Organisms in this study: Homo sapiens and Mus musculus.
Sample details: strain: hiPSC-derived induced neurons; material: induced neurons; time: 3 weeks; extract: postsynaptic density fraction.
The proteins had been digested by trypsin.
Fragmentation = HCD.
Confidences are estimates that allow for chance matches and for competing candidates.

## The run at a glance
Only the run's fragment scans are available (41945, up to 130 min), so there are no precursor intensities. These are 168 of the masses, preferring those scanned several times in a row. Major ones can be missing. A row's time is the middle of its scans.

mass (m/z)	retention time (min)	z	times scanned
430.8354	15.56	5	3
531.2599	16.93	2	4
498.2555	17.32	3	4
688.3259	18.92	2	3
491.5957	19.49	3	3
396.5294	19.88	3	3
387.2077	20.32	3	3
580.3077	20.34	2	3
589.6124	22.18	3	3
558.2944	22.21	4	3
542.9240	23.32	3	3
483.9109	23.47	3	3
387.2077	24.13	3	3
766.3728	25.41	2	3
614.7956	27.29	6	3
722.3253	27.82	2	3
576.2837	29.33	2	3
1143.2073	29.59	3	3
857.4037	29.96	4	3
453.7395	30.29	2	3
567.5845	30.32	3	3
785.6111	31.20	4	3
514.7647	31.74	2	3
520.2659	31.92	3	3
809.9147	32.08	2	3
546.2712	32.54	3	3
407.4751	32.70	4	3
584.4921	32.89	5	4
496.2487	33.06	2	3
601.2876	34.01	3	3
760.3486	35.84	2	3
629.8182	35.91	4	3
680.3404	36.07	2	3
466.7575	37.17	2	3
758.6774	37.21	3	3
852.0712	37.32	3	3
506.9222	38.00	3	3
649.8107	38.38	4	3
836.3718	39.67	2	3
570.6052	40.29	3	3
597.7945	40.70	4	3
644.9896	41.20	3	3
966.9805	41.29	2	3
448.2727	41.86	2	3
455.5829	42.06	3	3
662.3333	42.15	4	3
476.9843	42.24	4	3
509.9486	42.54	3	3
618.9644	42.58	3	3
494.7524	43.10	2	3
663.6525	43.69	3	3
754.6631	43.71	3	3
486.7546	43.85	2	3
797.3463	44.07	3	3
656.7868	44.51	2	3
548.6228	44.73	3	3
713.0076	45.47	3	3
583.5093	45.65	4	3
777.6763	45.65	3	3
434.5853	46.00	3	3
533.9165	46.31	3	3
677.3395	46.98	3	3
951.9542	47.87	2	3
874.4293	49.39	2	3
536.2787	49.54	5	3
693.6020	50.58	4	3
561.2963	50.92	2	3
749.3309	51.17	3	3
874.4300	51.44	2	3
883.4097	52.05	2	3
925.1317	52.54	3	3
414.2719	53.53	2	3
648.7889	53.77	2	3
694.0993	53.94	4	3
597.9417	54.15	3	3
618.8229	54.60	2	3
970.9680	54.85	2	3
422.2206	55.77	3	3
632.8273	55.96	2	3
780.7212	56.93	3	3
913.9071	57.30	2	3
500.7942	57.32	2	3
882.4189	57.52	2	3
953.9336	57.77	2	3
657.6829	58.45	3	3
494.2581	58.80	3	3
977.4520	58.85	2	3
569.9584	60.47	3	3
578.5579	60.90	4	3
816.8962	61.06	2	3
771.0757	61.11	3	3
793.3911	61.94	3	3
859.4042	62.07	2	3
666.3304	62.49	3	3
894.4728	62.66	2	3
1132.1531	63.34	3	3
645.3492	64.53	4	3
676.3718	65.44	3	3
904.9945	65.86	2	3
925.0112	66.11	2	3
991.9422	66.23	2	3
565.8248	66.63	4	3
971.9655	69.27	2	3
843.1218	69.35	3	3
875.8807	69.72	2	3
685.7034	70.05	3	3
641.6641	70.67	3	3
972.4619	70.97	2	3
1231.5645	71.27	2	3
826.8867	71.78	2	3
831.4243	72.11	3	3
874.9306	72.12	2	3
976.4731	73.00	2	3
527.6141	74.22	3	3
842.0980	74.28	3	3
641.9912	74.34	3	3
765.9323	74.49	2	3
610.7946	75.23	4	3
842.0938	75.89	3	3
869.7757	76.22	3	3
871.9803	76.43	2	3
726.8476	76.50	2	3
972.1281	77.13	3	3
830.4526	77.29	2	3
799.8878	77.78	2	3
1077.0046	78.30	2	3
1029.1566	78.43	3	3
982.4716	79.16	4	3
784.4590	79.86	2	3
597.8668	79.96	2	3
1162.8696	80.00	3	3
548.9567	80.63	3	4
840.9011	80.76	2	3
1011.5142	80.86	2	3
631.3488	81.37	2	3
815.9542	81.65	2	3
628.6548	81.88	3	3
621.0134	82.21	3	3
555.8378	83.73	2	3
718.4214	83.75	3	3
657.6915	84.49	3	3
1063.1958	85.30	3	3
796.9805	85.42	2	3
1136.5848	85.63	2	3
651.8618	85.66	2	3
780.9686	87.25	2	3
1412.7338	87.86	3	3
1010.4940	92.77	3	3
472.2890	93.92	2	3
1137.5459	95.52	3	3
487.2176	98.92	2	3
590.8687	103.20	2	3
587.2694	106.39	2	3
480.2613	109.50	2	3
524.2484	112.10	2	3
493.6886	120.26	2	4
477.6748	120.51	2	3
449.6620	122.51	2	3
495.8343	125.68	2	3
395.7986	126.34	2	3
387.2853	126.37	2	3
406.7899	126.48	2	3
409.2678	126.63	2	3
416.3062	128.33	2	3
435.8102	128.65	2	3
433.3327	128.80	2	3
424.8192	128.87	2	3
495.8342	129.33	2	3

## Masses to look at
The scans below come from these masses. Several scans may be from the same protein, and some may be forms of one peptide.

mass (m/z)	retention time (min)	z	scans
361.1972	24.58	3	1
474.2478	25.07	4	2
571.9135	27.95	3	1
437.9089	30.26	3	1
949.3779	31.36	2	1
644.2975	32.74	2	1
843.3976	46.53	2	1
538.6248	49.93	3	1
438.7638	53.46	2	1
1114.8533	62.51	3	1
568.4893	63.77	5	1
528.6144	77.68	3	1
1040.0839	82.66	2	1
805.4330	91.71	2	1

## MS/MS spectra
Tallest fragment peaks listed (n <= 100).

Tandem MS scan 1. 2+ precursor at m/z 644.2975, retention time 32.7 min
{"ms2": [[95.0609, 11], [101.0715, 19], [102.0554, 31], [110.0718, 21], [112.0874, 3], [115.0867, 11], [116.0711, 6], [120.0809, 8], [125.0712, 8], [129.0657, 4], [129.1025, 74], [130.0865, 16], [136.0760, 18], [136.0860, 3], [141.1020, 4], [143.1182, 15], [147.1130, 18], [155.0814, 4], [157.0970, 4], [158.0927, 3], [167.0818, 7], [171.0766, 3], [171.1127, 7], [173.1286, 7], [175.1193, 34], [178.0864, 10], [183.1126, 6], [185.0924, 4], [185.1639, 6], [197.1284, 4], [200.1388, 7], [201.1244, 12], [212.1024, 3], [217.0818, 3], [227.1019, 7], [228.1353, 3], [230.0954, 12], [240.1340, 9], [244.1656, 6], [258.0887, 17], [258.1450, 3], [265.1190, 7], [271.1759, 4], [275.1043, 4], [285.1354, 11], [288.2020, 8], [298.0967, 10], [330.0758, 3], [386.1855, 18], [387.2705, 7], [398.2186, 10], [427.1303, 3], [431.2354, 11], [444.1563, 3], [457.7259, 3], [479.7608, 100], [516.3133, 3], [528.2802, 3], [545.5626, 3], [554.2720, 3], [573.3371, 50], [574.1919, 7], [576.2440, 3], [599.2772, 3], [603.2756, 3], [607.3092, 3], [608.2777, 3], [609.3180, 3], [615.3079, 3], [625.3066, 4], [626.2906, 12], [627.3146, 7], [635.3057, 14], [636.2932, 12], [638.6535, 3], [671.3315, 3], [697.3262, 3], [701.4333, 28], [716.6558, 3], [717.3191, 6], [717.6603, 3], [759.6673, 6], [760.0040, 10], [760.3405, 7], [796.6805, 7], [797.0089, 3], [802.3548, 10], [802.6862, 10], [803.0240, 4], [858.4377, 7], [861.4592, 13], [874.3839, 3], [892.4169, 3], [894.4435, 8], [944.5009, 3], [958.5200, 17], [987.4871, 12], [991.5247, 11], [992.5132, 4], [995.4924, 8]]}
What it could be: {"C[Pyro-carbamidomethyl]GEPC[Carbamidomethyl]KGEVLR": "70%", "something unlisted": "30%"}
Protein: Actin-binding LIM protein 1 (ABLIM1, O14639), if the peptide is right
Assignments: {"y1 +R": 175.1193, "y2 +L": 288.2020, "y3 +V": 387.2705, "y4 +E": 516.3133, "y5 +G": 573.3371, "y6 +K": 701.4333, "y7 +C[Carbamidomethyl]": 861.4592, "y7++": 431.2354, "y8 +P": 958.5200, "y8++": 479.7608, "b3 +C[Pyro-carbamidomethyl]GE": 330.0758, "b4 +P": 427.1303, "y1-NH3": 158.0927, "y2-NH3": 271.1759, "internal PC[Carbamidomethyl]K": 386.1855, "internal GEPC[Carbamidomethyl]": 444.1563, "Imm-E": 102.0554, "Imm-R-NH3": 112.0874}

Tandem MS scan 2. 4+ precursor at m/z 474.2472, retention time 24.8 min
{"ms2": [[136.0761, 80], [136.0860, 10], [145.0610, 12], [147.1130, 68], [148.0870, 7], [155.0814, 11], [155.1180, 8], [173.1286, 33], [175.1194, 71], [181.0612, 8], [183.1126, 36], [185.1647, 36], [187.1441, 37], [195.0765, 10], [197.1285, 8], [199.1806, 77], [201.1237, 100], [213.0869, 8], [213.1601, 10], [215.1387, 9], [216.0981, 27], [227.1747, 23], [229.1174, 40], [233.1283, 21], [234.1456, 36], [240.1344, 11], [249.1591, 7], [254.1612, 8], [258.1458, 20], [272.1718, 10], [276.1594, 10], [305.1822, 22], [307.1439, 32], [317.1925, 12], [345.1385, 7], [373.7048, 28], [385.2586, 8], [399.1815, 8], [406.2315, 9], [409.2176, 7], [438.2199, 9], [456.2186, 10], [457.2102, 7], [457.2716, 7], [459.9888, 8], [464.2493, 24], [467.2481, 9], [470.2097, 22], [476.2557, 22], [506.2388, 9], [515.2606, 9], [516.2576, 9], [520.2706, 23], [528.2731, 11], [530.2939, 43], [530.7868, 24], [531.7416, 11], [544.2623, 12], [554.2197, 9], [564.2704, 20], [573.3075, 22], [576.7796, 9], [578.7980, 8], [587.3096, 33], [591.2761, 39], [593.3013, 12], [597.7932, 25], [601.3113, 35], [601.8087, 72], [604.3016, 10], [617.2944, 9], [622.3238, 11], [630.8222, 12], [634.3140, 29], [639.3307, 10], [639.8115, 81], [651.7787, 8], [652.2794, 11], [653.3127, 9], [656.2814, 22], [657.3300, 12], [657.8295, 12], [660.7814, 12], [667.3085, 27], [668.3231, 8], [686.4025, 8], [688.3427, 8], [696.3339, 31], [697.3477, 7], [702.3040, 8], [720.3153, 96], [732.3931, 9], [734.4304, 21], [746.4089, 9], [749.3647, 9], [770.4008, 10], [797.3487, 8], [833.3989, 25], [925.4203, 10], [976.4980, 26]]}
What it could be: {"DLVHRLPGGNNSNNTASK": "90%"}
Protein: Catenin delta-2 (CTNND2, Q9UQB3)
Assignments: {"y1 +K": 147.1130, "y2 +S": 234.1456, "y3 +A": 305.1822, "y4 +T": 406.2315, "y5 +N": 520.2706, "y6 +N": 634.3140, "b2 +DL": 229.1174, "b4++ +VH": 233.1283, "b6 +RL": 734.4304, "b10++": 530.2939, "b11++ +N": 587.3096, "b12++ +S": 630.8222, "y6-NH3": 617.2944, "b11-NH3++": 578.7980, "b12-NH3++": 622.3238, "a2": 201.1237}

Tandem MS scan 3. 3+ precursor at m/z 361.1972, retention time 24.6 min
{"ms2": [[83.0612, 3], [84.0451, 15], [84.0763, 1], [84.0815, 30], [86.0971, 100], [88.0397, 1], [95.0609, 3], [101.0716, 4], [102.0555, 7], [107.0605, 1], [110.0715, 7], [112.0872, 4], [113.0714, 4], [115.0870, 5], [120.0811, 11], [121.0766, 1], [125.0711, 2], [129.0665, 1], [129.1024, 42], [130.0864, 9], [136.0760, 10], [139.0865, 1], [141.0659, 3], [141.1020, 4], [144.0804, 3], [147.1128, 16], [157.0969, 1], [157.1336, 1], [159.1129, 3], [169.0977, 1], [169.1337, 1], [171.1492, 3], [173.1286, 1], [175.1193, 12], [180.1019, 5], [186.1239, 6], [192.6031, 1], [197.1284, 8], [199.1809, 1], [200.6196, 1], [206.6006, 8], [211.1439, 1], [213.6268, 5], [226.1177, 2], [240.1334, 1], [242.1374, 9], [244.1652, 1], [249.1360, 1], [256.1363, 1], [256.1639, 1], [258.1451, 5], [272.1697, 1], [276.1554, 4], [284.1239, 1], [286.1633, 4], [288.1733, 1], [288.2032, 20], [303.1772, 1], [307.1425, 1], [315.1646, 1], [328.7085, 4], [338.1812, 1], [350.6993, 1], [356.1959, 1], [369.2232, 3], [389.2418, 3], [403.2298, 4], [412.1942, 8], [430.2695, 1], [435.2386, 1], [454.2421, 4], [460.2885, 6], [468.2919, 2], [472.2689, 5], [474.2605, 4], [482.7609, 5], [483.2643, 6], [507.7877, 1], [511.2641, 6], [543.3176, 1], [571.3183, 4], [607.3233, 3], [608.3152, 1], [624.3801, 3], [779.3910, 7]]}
What it could be: {"IEQISHAQR": "30%", "PERAPGEGLR": "5%", "something unlisted": "65%"}
Protein: Cation channel sperm-associated protein 2 (CATSPER2, Q96P56), if the peptide is right
Assignments (best match): {"y1 +R": 175.1193, "y2 +Q": 303.1772, "y4 +HA": 511.2641, "y4++": 256.1363, "y6++ +IS": 356.1959, "b5": 571.3183, "b7 +HA": 779.3910, "b8++ +Q": 454.2421, "internal ISH": 338.1812, "Imm-E-H2O": 84.0451, "Imm-L/I": 86.0971, "Imm-Q": 101.0716, "Imm-E": 102.0555, "Imm-H": 110.0715, "Imm-R-NH3": 112.0872}

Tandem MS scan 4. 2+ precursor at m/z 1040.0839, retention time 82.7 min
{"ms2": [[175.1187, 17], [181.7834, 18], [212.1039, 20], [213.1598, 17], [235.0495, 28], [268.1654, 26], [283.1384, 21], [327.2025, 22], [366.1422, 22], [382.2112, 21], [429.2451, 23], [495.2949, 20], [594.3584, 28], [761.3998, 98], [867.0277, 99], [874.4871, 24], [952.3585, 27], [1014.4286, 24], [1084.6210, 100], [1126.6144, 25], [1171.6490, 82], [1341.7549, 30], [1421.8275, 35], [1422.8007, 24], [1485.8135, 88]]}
What it could be: {"VINPAVGSGLSPLLPLAM[Oxidation]SAR": "99%"}
Protein: Coiled-coil domain-containing protein 22 (CCDC22, O60826)
Assignments: {"y1 +R": 175.1187, "y7": 761.3998, "y8 +L": 874.4871, "y10 +PL": 1084.6210, "y11 +S": 1171.6490, "y13 +GL": 1341.7549, "y15 +GS": 1485.8135, "b2 +VI": 213.1598, "b3 +N": 327.2025, "b5 +PA": 495.2949, "b6 +V": 594.3584, "internal NP": 212.1039, "internal PAV": 268.1654, "internal NPA": 283.1384, "internal NPAV": 382.2112}

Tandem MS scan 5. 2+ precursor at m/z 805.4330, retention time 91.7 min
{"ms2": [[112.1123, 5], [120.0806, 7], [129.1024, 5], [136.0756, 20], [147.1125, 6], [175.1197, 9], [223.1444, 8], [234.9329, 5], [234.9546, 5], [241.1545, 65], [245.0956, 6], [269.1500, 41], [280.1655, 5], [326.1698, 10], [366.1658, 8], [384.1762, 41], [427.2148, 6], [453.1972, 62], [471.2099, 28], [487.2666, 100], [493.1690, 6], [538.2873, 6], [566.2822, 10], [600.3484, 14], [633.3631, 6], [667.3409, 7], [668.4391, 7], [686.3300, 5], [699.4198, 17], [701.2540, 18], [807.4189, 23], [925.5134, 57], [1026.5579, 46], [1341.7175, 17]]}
What it could be: {"[Delta:H(2)C(2)]-ELDSITPEVLPGWK": "90%"}
Protein: MICOS complex subunit MIC60 (IMMT, Q16891)
Assignments: {"y1 +K": 147.1125, "y4 +PGW": 487.2666, "y5 +L": 600.3484, "y6 +V": 699.4198, "y8 +PE": 925.5134, "y9 +T": 1026.5579, "y12 +DSI": 1341.7175, "b2 +[Delta:H(2)C(2)]-EL": 269.1500, "b3 +D": 384.1762, "b4 +S": 471.2099, "y1-H2O": 129.1024, "b3-H2O": 366.1658, "b4-H2O": 453.1972, "b5-H2O": 566.2822, "a2": 241.1545, "internal PEV": 326.1698}

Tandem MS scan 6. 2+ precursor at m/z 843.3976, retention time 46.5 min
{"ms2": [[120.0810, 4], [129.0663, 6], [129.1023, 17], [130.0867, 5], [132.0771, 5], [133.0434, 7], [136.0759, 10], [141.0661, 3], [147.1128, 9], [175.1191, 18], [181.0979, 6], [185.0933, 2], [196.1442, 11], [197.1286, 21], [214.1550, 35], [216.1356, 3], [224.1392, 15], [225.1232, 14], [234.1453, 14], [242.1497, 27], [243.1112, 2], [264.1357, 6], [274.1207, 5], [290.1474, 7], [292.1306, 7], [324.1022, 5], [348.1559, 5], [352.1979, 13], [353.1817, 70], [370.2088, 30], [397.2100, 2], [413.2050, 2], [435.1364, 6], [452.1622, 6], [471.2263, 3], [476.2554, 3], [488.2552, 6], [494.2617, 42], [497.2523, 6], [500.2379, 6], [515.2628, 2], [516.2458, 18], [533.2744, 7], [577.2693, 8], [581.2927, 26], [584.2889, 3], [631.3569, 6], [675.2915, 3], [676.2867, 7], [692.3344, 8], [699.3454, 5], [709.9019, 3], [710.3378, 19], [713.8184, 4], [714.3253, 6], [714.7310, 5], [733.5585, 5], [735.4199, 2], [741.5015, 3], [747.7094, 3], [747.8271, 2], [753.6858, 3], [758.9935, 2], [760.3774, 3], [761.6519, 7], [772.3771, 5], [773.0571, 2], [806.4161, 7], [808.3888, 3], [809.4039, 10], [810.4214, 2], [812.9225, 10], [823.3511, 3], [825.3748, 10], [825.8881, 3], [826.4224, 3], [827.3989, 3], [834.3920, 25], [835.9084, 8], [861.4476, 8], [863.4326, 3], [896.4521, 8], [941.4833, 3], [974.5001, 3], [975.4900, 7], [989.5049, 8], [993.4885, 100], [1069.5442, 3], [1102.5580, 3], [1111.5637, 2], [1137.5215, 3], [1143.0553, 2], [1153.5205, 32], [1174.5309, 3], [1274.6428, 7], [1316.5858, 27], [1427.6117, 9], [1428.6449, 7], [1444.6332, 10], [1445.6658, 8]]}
What it could be: {"QLQYC[Carbamidomethyl]PSVESPYSK": "99%"}
Protein: Catenin delta-2 (CTNND2, Q9UQB3)
Assignments: {"y1 +K": 147.1128, "y2 +S": 234.1453, "y3 +Y": 397.2100, "y4 +P": 494.2617, "y5 +S": 581.2927, "y6 +E": 710.3378, "y7 +V": 809.4039, "y9 +PS": 993.4885, "y9++": 497.2523, "y10 +C[Carbamidomethyl]": 1153.5205, "y10++": 577.2693, "y11 +Y": 1316.5858, "y12 +Q": 1444.6332, "b2 +QL": 242.1497, "b3 +Q": 370.2088, "b4 +Y": 533.2744, "y1-H2O": 129.1023, "y1-NH3": 130.0867, "y2-H2O": 216.1356, "y4-H2O": 476.2554, "y6-H2O": 692.3344, "y9-H2O": 975.4900, "y12-NH3": 1427.6117, "y12-H2O++": 713.8184, "b2-H2O": 224.1392, "b2-NH3": 225.1232, "b3-H2O": 352.1979, "b3-NH3": 353.1817, "b4-H2O": 515.2628, "b4-NH3": 516.2458, "b5-H2O": 675.2915, "b10-H2O": 1174.5309, "a2": 214.1550, "precursor-H2O++": 834.3920, "internal PS": 185.0933, "internal QY-CO": 264.1357, "internal QY": 292.1306, "internal YC[Carbamidomethyl]": 324.1022, "internal SPY": 348.1559, "internal PSVE": 413.2050, "internal QYC[Carbamidomethyl]": 452.1622, "internal PSVES": 500.2379, "Imm-C(cam)": 133.0434, "Imm-Y": 136.0759, "y12-H2O++ 13C": 714.3253}
Probably mixed in: NQM[Oxidation]QEQLDHLGEVQTESAGIQR, 3+, precursor 843.07. Ions: y1 175.1191, b2 243.1112, y6 631.3569, y8 861.4476, y9 989.5049, y12 1274.6428

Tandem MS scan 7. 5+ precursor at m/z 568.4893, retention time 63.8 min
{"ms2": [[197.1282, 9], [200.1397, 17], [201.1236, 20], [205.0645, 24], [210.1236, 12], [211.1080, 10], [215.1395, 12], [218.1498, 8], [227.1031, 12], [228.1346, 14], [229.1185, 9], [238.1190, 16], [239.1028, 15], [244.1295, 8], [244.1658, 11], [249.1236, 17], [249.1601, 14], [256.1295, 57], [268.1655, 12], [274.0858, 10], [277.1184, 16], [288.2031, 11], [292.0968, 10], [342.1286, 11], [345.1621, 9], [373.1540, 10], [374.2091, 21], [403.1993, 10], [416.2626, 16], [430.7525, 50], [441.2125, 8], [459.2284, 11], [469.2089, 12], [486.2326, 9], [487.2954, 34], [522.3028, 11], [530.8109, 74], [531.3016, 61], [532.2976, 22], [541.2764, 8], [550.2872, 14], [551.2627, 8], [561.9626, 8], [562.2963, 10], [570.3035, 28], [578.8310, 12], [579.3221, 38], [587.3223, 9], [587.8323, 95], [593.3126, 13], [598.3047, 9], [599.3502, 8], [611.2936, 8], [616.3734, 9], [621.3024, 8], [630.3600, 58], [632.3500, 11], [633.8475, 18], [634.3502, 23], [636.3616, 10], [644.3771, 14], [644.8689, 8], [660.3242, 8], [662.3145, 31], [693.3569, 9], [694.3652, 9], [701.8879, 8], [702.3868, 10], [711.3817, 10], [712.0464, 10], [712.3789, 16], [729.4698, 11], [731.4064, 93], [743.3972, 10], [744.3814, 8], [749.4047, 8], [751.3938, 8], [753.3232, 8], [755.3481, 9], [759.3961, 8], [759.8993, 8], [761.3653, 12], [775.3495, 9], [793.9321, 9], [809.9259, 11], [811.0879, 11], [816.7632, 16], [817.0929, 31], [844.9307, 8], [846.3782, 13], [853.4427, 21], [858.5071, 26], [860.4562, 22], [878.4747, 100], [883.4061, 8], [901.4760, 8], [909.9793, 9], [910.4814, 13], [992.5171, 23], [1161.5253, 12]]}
What it could be: {"GM[Oxidation]SVSDLADKLSTDDLNSLIAHAHRR": "99%"}
Protein: MICOS complex subunit MIC60 (IMMT, Q16891)
Assignments: {"y6++": 374.2091, "y7++ +I": 430.7525, "y8++ +L": 487.2954, "y9++ +S": 530.8109, "y10++ +N": 587.8323, "y11++ +L": 644.3771, "y12++ +D": 701.8879, "y13++ +D": 759.3961, "y14++ +T": 809.9259, "y15++ +S": 853.4427, "y16++ +L": 909.9793, "y20+++": 749.4047, "y22+++ +SD": 816.7632, "b2 +GM[Oxidation]": 205.0645, "b3 +S": 292.0968, "y9-NH3++": 522.3028, "y10-H2O++": 578.8310, "y10-NH3++": 579.3221, "y15-NH3++": 844.9307, "y16-NH3++": 901.4760, "b3-H2O": 274.0858, "b4-H2O": 373.1540, "y12++ 13C": 702.3868, "y13++ 13C": 759.8993, "y22+++ 13C": 817.0929, "y16++ 13C": 910.4814}

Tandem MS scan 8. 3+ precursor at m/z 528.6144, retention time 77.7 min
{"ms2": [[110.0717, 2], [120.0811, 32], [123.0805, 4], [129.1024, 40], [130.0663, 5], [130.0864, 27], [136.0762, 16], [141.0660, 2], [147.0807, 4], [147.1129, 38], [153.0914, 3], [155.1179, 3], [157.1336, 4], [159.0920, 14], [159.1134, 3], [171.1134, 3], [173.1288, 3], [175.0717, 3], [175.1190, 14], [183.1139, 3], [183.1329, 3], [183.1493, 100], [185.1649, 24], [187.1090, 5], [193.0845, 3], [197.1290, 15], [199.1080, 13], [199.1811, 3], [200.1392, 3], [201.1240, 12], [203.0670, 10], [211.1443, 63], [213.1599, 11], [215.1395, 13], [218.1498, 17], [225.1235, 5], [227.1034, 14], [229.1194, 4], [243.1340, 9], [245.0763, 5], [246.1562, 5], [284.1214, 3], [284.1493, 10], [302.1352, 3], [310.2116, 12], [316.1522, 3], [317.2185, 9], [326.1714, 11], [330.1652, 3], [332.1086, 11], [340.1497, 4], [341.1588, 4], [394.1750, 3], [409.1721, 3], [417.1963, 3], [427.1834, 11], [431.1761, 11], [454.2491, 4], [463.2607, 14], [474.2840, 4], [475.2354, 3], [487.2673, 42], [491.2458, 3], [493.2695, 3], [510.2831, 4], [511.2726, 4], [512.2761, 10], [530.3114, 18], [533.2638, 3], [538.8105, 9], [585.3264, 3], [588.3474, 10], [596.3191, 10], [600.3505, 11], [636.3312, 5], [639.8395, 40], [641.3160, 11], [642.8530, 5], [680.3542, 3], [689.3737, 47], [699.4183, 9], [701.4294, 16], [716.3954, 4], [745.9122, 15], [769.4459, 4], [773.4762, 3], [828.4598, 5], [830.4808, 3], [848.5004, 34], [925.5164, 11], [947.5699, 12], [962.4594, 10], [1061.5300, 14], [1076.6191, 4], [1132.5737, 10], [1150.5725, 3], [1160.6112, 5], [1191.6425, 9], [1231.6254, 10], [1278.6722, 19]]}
Against scan 5, this peptide measures about 26.03 Da lighter. The peaks in common include scan 5's y1, y4, y5, y6 and y8.
What it could be: {"ELDSITPEVLPGWK": "99%"}
Protein: MICOS complex subunit MIC60 (IMMT, Q16891)
Assignments: {"y1 +K": 147.1129, "y4 +PGW": 487.2673, "y5 +L": 600.3505, "y6 +V": 699.4183, "y7 +E": 828.4598, "y8 +P": 925.5164, "y8++": 463.2607, "b2 +EL": 243.1340, "y1-H2O": 129.1024, "y1-NH3": 130.0864, "b2-H2O": 225.1235, "b3-H2O": 340.1497, "b4-H2O": 427.1834, "b6-H2O": 641.3160, "a2": 215.1395, "a3": 330.1652, "internal VLP": 310.2116, "internal LDS": 316.1522, "internal PEV": 326.1714, "internal PGW": 341.1588, "internal DSIT": 417.1963, "Imm-W": 159.0920}

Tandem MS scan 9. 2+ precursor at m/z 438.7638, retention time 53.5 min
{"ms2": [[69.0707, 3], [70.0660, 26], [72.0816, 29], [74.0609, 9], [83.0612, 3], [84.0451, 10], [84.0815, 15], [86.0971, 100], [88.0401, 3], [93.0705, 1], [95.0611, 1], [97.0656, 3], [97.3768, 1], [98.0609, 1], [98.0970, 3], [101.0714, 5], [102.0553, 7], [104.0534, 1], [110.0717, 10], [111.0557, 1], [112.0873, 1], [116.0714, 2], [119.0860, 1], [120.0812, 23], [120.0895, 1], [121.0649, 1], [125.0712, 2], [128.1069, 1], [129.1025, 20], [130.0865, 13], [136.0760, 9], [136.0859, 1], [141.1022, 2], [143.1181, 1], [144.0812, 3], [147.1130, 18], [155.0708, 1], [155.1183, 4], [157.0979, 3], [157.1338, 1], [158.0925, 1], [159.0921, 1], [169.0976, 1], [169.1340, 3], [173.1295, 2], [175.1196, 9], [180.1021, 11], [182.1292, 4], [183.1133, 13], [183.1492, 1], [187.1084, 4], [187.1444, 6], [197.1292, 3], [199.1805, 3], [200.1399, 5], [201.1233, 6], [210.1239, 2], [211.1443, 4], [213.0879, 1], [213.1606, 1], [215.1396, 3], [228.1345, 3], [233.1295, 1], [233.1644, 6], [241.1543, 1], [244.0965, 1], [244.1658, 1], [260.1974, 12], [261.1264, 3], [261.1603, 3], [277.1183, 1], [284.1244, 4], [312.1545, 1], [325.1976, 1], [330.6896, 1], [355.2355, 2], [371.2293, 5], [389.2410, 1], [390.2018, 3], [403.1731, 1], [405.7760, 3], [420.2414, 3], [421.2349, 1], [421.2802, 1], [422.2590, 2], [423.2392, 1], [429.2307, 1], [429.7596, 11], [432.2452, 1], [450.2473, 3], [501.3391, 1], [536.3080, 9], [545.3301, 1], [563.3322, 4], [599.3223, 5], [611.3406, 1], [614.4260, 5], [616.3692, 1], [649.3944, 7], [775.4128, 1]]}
What it could be: {"QVLFELK": "98%"}
Protein: Atrial natriuretic peptide receptor 2 (NPR2, P20594)
Assignments: {"y1 +K": 147.1130, "y2 +L": 260.1974, "y3 +E": 389.2410, "y4 +F": 536.3080, "y5 +L": 649.3944, "y5++": 325.1976, "b2 +QV": 228.1345, "y1-H2O": 129.1025, "y1-NH3": 130.0865, "y3-H2O": 371.2293, "b2-H2O": 210.1239, "b5-H2O": 599.3223, "a1": 101.0714, "a2": 200.1399, "precursor-H2O++": 429.7596, "internal VL": 213.1606, "internal LF-CO": 233.1644, "internal LF": 261.1603, "internal FE": 277.1183, "internal LFE": 390.2018, "Imm-V": 72.0816, "Imm-E-H2O": 84.0451, "Imm-K-NH3": 84.0815, "Imm-L/I": 86.0971, "Imm-E": 102.0553, "Imm-F": 120.0812}

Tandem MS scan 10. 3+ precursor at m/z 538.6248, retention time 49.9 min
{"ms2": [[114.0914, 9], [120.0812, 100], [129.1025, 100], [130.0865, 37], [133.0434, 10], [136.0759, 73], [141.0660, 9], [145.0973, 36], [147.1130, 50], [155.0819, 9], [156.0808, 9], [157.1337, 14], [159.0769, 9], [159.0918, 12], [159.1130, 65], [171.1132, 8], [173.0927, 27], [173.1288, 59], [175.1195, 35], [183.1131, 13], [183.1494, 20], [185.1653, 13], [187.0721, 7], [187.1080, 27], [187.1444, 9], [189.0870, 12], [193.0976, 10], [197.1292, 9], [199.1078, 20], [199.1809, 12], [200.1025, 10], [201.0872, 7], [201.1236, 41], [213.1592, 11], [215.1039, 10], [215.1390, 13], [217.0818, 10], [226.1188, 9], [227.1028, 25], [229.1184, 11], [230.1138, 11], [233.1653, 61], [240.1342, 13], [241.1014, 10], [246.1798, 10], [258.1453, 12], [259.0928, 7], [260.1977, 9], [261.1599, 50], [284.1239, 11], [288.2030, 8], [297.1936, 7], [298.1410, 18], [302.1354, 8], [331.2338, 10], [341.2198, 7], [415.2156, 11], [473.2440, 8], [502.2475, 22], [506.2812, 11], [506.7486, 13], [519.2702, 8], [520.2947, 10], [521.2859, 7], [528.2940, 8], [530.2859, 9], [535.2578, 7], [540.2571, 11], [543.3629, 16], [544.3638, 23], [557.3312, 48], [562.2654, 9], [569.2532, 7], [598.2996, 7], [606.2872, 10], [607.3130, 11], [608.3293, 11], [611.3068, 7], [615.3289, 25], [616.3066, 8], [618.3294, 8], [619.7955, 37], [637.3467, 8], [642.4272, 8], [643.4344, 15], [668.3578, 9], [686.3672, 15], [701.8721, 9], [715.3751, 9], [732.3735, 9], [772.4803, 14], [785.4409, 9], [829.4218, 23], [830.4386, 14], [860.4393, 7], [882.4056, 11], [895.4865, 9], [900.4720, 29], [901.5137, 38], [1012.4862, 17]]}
What it could be: {"NKVC[Carbamidomethyl]LVDVEPEALK": "99%"}
Protein: MAGUK p55 subfamily member 3 (MPP3, Q13368)
Assignments: {"y1 +K": 147.1130, "y2 +L": 260.1977, "y3 +A": 331.2338, "y5 +PE": 557.3312, "y6 +E": 686.3672, "y7 +V": 785.4409, "y8 +D": 900.4720, "b4": 502.2475, "b5 +L": 615.3289, "b7 +VD": 829.4218, "b7++": 415.2156, "y1-H2O": 129.1025, "y1-NH3": 130.0865, "y6-H2O": 668.3578, "b2-NH3": 226.1188, "b5-NH3": 598.2996, "Imm-C(cam)": 133.0434}

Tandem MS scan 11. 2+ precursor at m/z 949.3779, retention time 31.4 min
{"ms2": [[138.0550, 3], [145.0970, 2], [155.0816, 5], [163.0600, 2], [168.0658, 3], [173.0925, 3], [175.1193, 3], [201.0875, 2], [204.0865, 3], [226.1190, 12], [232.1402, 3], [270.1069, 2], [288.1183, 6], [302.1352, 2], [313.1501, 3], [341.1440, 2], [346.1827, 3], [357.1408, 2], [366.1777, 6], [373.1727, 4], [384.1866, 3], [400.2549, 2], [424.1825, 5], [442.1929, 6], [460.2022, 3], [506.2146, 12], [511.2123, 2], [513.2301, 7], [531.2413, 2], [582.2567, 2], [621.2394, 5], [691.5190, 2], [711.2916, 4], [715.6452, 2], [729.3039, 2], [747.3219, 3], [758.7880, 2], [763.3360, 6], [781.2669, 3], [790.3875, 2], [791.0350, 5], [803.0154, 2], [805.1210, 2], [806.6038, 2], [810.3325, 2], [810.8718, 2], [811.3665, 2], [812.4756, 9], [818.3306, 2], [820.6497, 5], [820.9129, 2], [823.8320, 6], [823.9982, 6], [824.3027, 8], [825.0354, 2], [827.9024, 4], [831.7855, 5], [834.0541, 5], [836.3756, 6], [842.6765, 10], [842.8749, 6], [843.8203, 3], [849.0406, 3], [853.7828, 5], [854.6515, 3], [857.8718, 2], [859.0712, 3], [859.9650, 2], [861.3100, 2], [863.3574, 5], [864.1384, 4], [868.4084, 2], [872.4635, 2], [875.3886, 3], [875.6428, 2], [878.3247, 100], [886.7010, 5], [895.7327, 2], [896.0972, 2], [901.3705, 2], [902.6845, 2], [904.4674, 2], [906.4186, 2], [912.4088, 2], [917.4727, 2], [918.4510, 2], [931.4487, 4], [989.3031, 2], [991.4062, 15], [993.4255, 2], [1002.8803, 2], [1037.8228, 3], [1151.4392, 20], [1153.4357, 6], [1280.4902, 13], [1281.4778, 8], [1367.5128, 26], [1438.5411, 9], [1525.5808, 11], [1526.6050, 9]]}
What it could be: {"ATAESASEC[Carbamidomethyl]LPC[Carbamidomethyl]DC[Carbamidomethyl]NGR": "99%"}
Protein: Laminin subunit gamma-1 (LAMC1, P11047)
Assignments: {"y1 +R": 175.1193, "y2 +G": 232.1402, "y3 +N": 346.1827, "y4 +C[Carbamidomethyl]": 506.2146, "y5 +D": 621.2394, "y6 +C[Carbamidomethyl]": 781.2669, "y7 +P": 878.3247, "y8 +L": 991.4062, "y9 +C[Carbamidomethyl]": 1151.4392, "y10 +E": 1280.4902, "y11 +S": 1367.5128, "y12 +A": 1438.5411, "y13 +S": 1525.5808, "b2 +AT": 173.0925, "b4 +AE": 373.1727, "b5 +S": 460.2022, "b6 +A": 531.2413, "b8 +SE": 747.3219, "b2-H2O": 155.0816, "b3-H2O": 226.1190, "b5-H2O": 442.1929, "b6-H2O": 513.2301, "b8-H2O": 729.3039, "a2": 145.0970, "internal AE": 201.0875, "internal AES-H2O": 270.1069, "internal AES": 288.1183, "internal TAE": 302.1352}

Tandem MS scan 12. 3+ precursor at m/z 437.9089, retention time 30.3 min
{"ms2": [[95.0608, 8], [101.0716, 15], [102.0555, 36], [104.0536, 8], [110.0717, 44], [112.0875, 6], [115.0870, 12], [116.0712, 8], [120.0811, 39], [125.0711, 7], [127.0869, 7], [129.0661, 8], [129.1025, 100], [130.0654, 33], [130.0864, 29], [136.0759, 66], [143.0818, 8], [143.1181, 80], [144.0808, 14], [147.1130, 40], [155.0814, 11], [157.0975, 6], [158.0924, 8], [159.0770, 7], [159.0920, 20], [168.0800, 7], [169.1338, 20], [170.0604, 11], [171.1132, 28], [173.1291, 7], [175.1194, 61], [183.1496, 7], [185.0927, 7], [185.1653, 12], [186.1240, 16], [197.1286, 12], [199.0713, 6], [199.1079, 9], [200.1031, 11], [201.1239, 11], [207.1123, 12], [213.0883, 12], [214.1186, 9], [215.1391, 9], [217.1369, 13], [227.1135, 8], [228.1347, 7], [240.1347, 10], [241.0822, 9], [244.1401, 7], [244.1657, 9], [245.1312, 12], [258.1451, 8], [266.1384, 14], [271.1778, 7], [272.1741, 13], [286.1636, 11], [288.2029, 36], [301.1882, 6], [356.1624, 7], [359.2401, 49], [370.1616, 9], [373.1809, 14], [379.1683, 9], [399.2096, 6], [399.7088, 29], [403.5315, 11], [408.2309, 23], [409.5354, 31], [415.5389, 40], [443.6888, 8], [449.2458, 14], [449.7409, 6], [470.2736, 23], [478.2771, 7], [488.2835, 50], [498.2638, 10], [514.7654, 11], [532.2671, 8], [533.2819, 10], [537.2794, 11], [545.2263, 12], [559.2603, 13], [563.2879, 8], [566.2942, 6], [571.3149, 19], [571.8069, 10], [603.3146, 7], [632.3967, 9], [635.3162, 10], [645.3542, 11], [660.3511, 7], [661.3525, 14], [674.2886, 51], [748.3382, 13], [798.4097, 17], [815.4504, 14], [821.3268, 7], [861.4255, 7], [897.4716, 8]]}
What it could be: {"AVLMVHDTVAQK": "99%"}
Protein: MAGUK p55 subfamily member 3 (MPP3, Q13368)
Assignments: {"y1 +K": 147.1130, "y6": 661.3525, "y7 +H": 798.4097, "y7++": 399.7088, "y8 +V": 897.4716, "y8++": 449.2458, "y9++ +M": 514.7654, "y10++ +L": 571.3149, "b2 +AV": 171.1132, "y1-H2O": 129.1025, "y1-NH3": 130.0864, "y2-NH3": 258.1451, "a2": 143.1181, "Imm-Q": 101.0716, "Imm-M": 104.0536, "Imm-H": 110.0717}

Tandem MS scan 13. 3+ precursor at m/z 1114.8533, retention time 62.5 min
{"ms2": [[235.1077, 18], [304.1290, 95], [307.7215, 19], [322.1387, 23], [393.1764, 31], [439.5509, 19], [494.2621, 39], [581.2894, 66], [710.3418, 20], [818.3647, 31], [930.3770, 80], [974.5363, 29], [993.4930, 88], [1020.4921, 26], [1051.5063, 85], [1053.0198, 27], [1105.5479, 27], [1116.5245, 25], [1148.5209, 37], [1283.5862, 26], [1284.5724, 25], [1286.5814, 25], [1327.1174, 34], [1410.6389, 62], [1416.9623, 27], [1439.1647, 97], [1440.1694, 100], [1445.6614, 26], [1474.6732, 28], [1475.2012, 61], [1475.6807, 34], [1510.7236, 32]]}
What it could be: {"ASYAAGPASNYADPYRQLQYC[Carbamidomethyl]PSVESPYSK selected as M+2": "90%"}
Protein: Catenin delta-2 (CTNND2, Q9UQB3)
Assignments: {"y4": 494.2621, "y5 +S": 581.2894, "y6 +E": 710.3418, "y9 +PSV": 993.4930, "y17++": 1051.5063, "y24++": 1410.6389, "y25++ +G": 1439.1647, "y26++ +A": 1474.6732, "b3 +ASY": 322.1387, "b4 +A": 393.1764, "b3-H2O": 304.1290, "internal YA": 235.1077}

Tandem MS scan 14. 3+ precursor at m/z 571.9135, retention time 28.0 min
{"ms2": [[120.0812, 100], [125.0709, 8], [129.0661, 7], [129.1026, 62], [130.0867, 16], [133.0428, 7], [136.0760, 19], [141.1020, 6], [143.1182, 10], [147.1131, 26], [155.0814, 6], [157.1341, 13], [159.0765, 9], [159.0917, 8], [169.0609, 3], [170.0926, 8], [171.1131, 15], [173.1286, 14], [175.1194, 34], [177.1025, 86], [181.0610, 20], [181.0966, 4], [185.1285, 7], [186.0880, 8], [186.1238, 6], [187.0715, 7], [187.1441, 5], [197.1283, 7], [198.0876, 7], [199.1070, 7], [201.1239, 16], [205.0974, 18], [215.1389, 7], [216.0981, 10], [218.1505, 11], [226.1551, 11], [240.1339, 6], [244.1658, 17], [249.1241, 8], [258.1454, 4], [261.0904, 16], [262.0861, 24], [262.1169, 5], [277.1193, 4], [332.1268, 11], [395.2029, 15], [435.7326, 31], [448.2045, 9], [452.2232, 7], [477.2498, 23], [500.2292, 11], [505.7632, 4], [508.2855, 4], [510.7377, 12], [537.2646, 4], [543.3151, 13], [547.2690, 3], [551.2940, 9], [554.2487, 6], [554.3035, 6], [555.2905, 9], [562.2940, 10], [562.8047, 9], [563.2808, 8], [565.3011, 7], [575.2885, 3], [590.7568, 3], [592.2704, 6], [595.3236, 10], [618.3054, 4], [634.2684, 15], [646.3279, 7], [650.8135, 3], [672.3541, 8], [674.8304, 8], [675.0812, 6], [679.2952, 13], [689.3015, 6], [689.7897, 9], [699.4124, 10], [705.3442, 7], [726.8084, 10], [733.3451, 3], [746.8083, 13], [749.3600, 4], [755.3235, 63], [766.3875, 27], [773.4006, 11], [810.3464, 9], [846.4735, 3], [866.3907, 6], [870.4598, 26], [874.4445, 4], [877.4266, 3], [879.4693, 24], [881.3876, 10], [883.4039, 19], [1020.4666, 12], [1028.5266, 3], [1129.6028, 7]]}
What it could be: {"GFGGQSC[Carbamidomethyl]HQC[Carbamidomethyl]SLGYR": "99%"}
Protein: Laminin subunit alpha-1 (Lama1, P19137, Mus musculus)
Assignments: {"y1 +R": 175.1194, "y3 +GY": 395.2029, "y4 +L": 508.2855, "y5 +S": 595.3236, "y7 +QC[Carbamidomethyl]": 883.4039, "y8 +H": 1020.4666, "y8++": 510.7377, "y9++ +C[Carbamidomethyl]": 590.7568, "y10++ +S": 634.2684, "y12++ +GQ": 726.8084, "y13++ +G": 755.3235, "b2 +GF": 205.0974, "b3 +G": 262.1169, "y7-NH3": 866.3907, "y11-H2O++": 689.3015, "y11-NH3++": 689.7897, "y13-NH3++": 746.8083, "a2": 177.1025, "internal SLG-H2O": 240.1339, "internal SLG": 258.1454, "Imm-F": 120.0812, "Imm-C(cam)": 133.0428, "Imm-Y": 136.0760}

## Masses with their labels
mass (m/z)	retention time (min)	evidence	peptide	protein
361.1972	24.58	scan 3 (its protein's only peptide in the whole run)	IEQISHAQR (only a guess)	CATSPER2, if the peptide is right (rests on one peptide)
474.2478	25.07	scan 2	DLVHRLPGGNNSNNTASK	CTNND2
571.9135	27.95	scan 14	GFGGQSC[Carbamidomethyl]HQC[Carbamidomethyl]SLGYR	Lama1
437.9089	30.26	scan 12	AVLMVHDTVAQK	MPP3
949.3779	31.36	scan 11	ATAESASEC[Carbamidomethyl]LPC[Carbamidomethyl]DC[Carbamidomethyl]NGR	LAMC1
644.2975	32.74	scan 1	C[Pyro-carbamidomethyl]GEPC[Carbamidomethyl]KGEVLR (uncertain)	ABLIM1, if the peptide is right
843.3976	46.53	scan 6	QLQYC[Carbamidomethyl]PSVESPYSK	CTNND2
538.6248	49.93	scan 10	NKVC[Carbamidomethyl]LVDVEPEALK	MPP3
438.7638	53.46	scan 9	QVLFELK	NPR2
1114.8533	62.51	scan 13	ASYAAGPASNYADPYRQLQYC[Carbamidomethyl]PSVESPYSK selected as M+2	CTNND2
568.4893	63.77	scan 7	GM[Oxidation]SVSDLADKLSTDDLNSLIAHAHRR	IMMT
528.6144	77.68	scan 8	ELDSITPEVLPGWK	IMMT
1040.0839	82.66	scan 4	VINPAVGSGLSPLLPLAM[Oxidation]SAR	CCDC22
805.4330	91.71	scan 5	[Delta:H(2)C(2)]-ELDSITPEVLPGWK	IMMT

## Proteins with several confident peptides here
- Scans 2, 6 and 13: 3 peptides of Catenin delta-2 (CTNND2, Q9UQB3). These scans cover residues 489-518 and 936-953 of its 1225 residues.
- Scans 5, 7 and 8: 2 peptides of MICOS complex subunit MIC60 (IMMT, Q16891). These scans cover residues 372-411 of its 758 residues.
- Scans 10 and 12: 2 peptides of MAGUK p55 subfamily member 3 (MPP3, Q13368). These scans cover residues 102-113 and 476-489 of its 585 residues.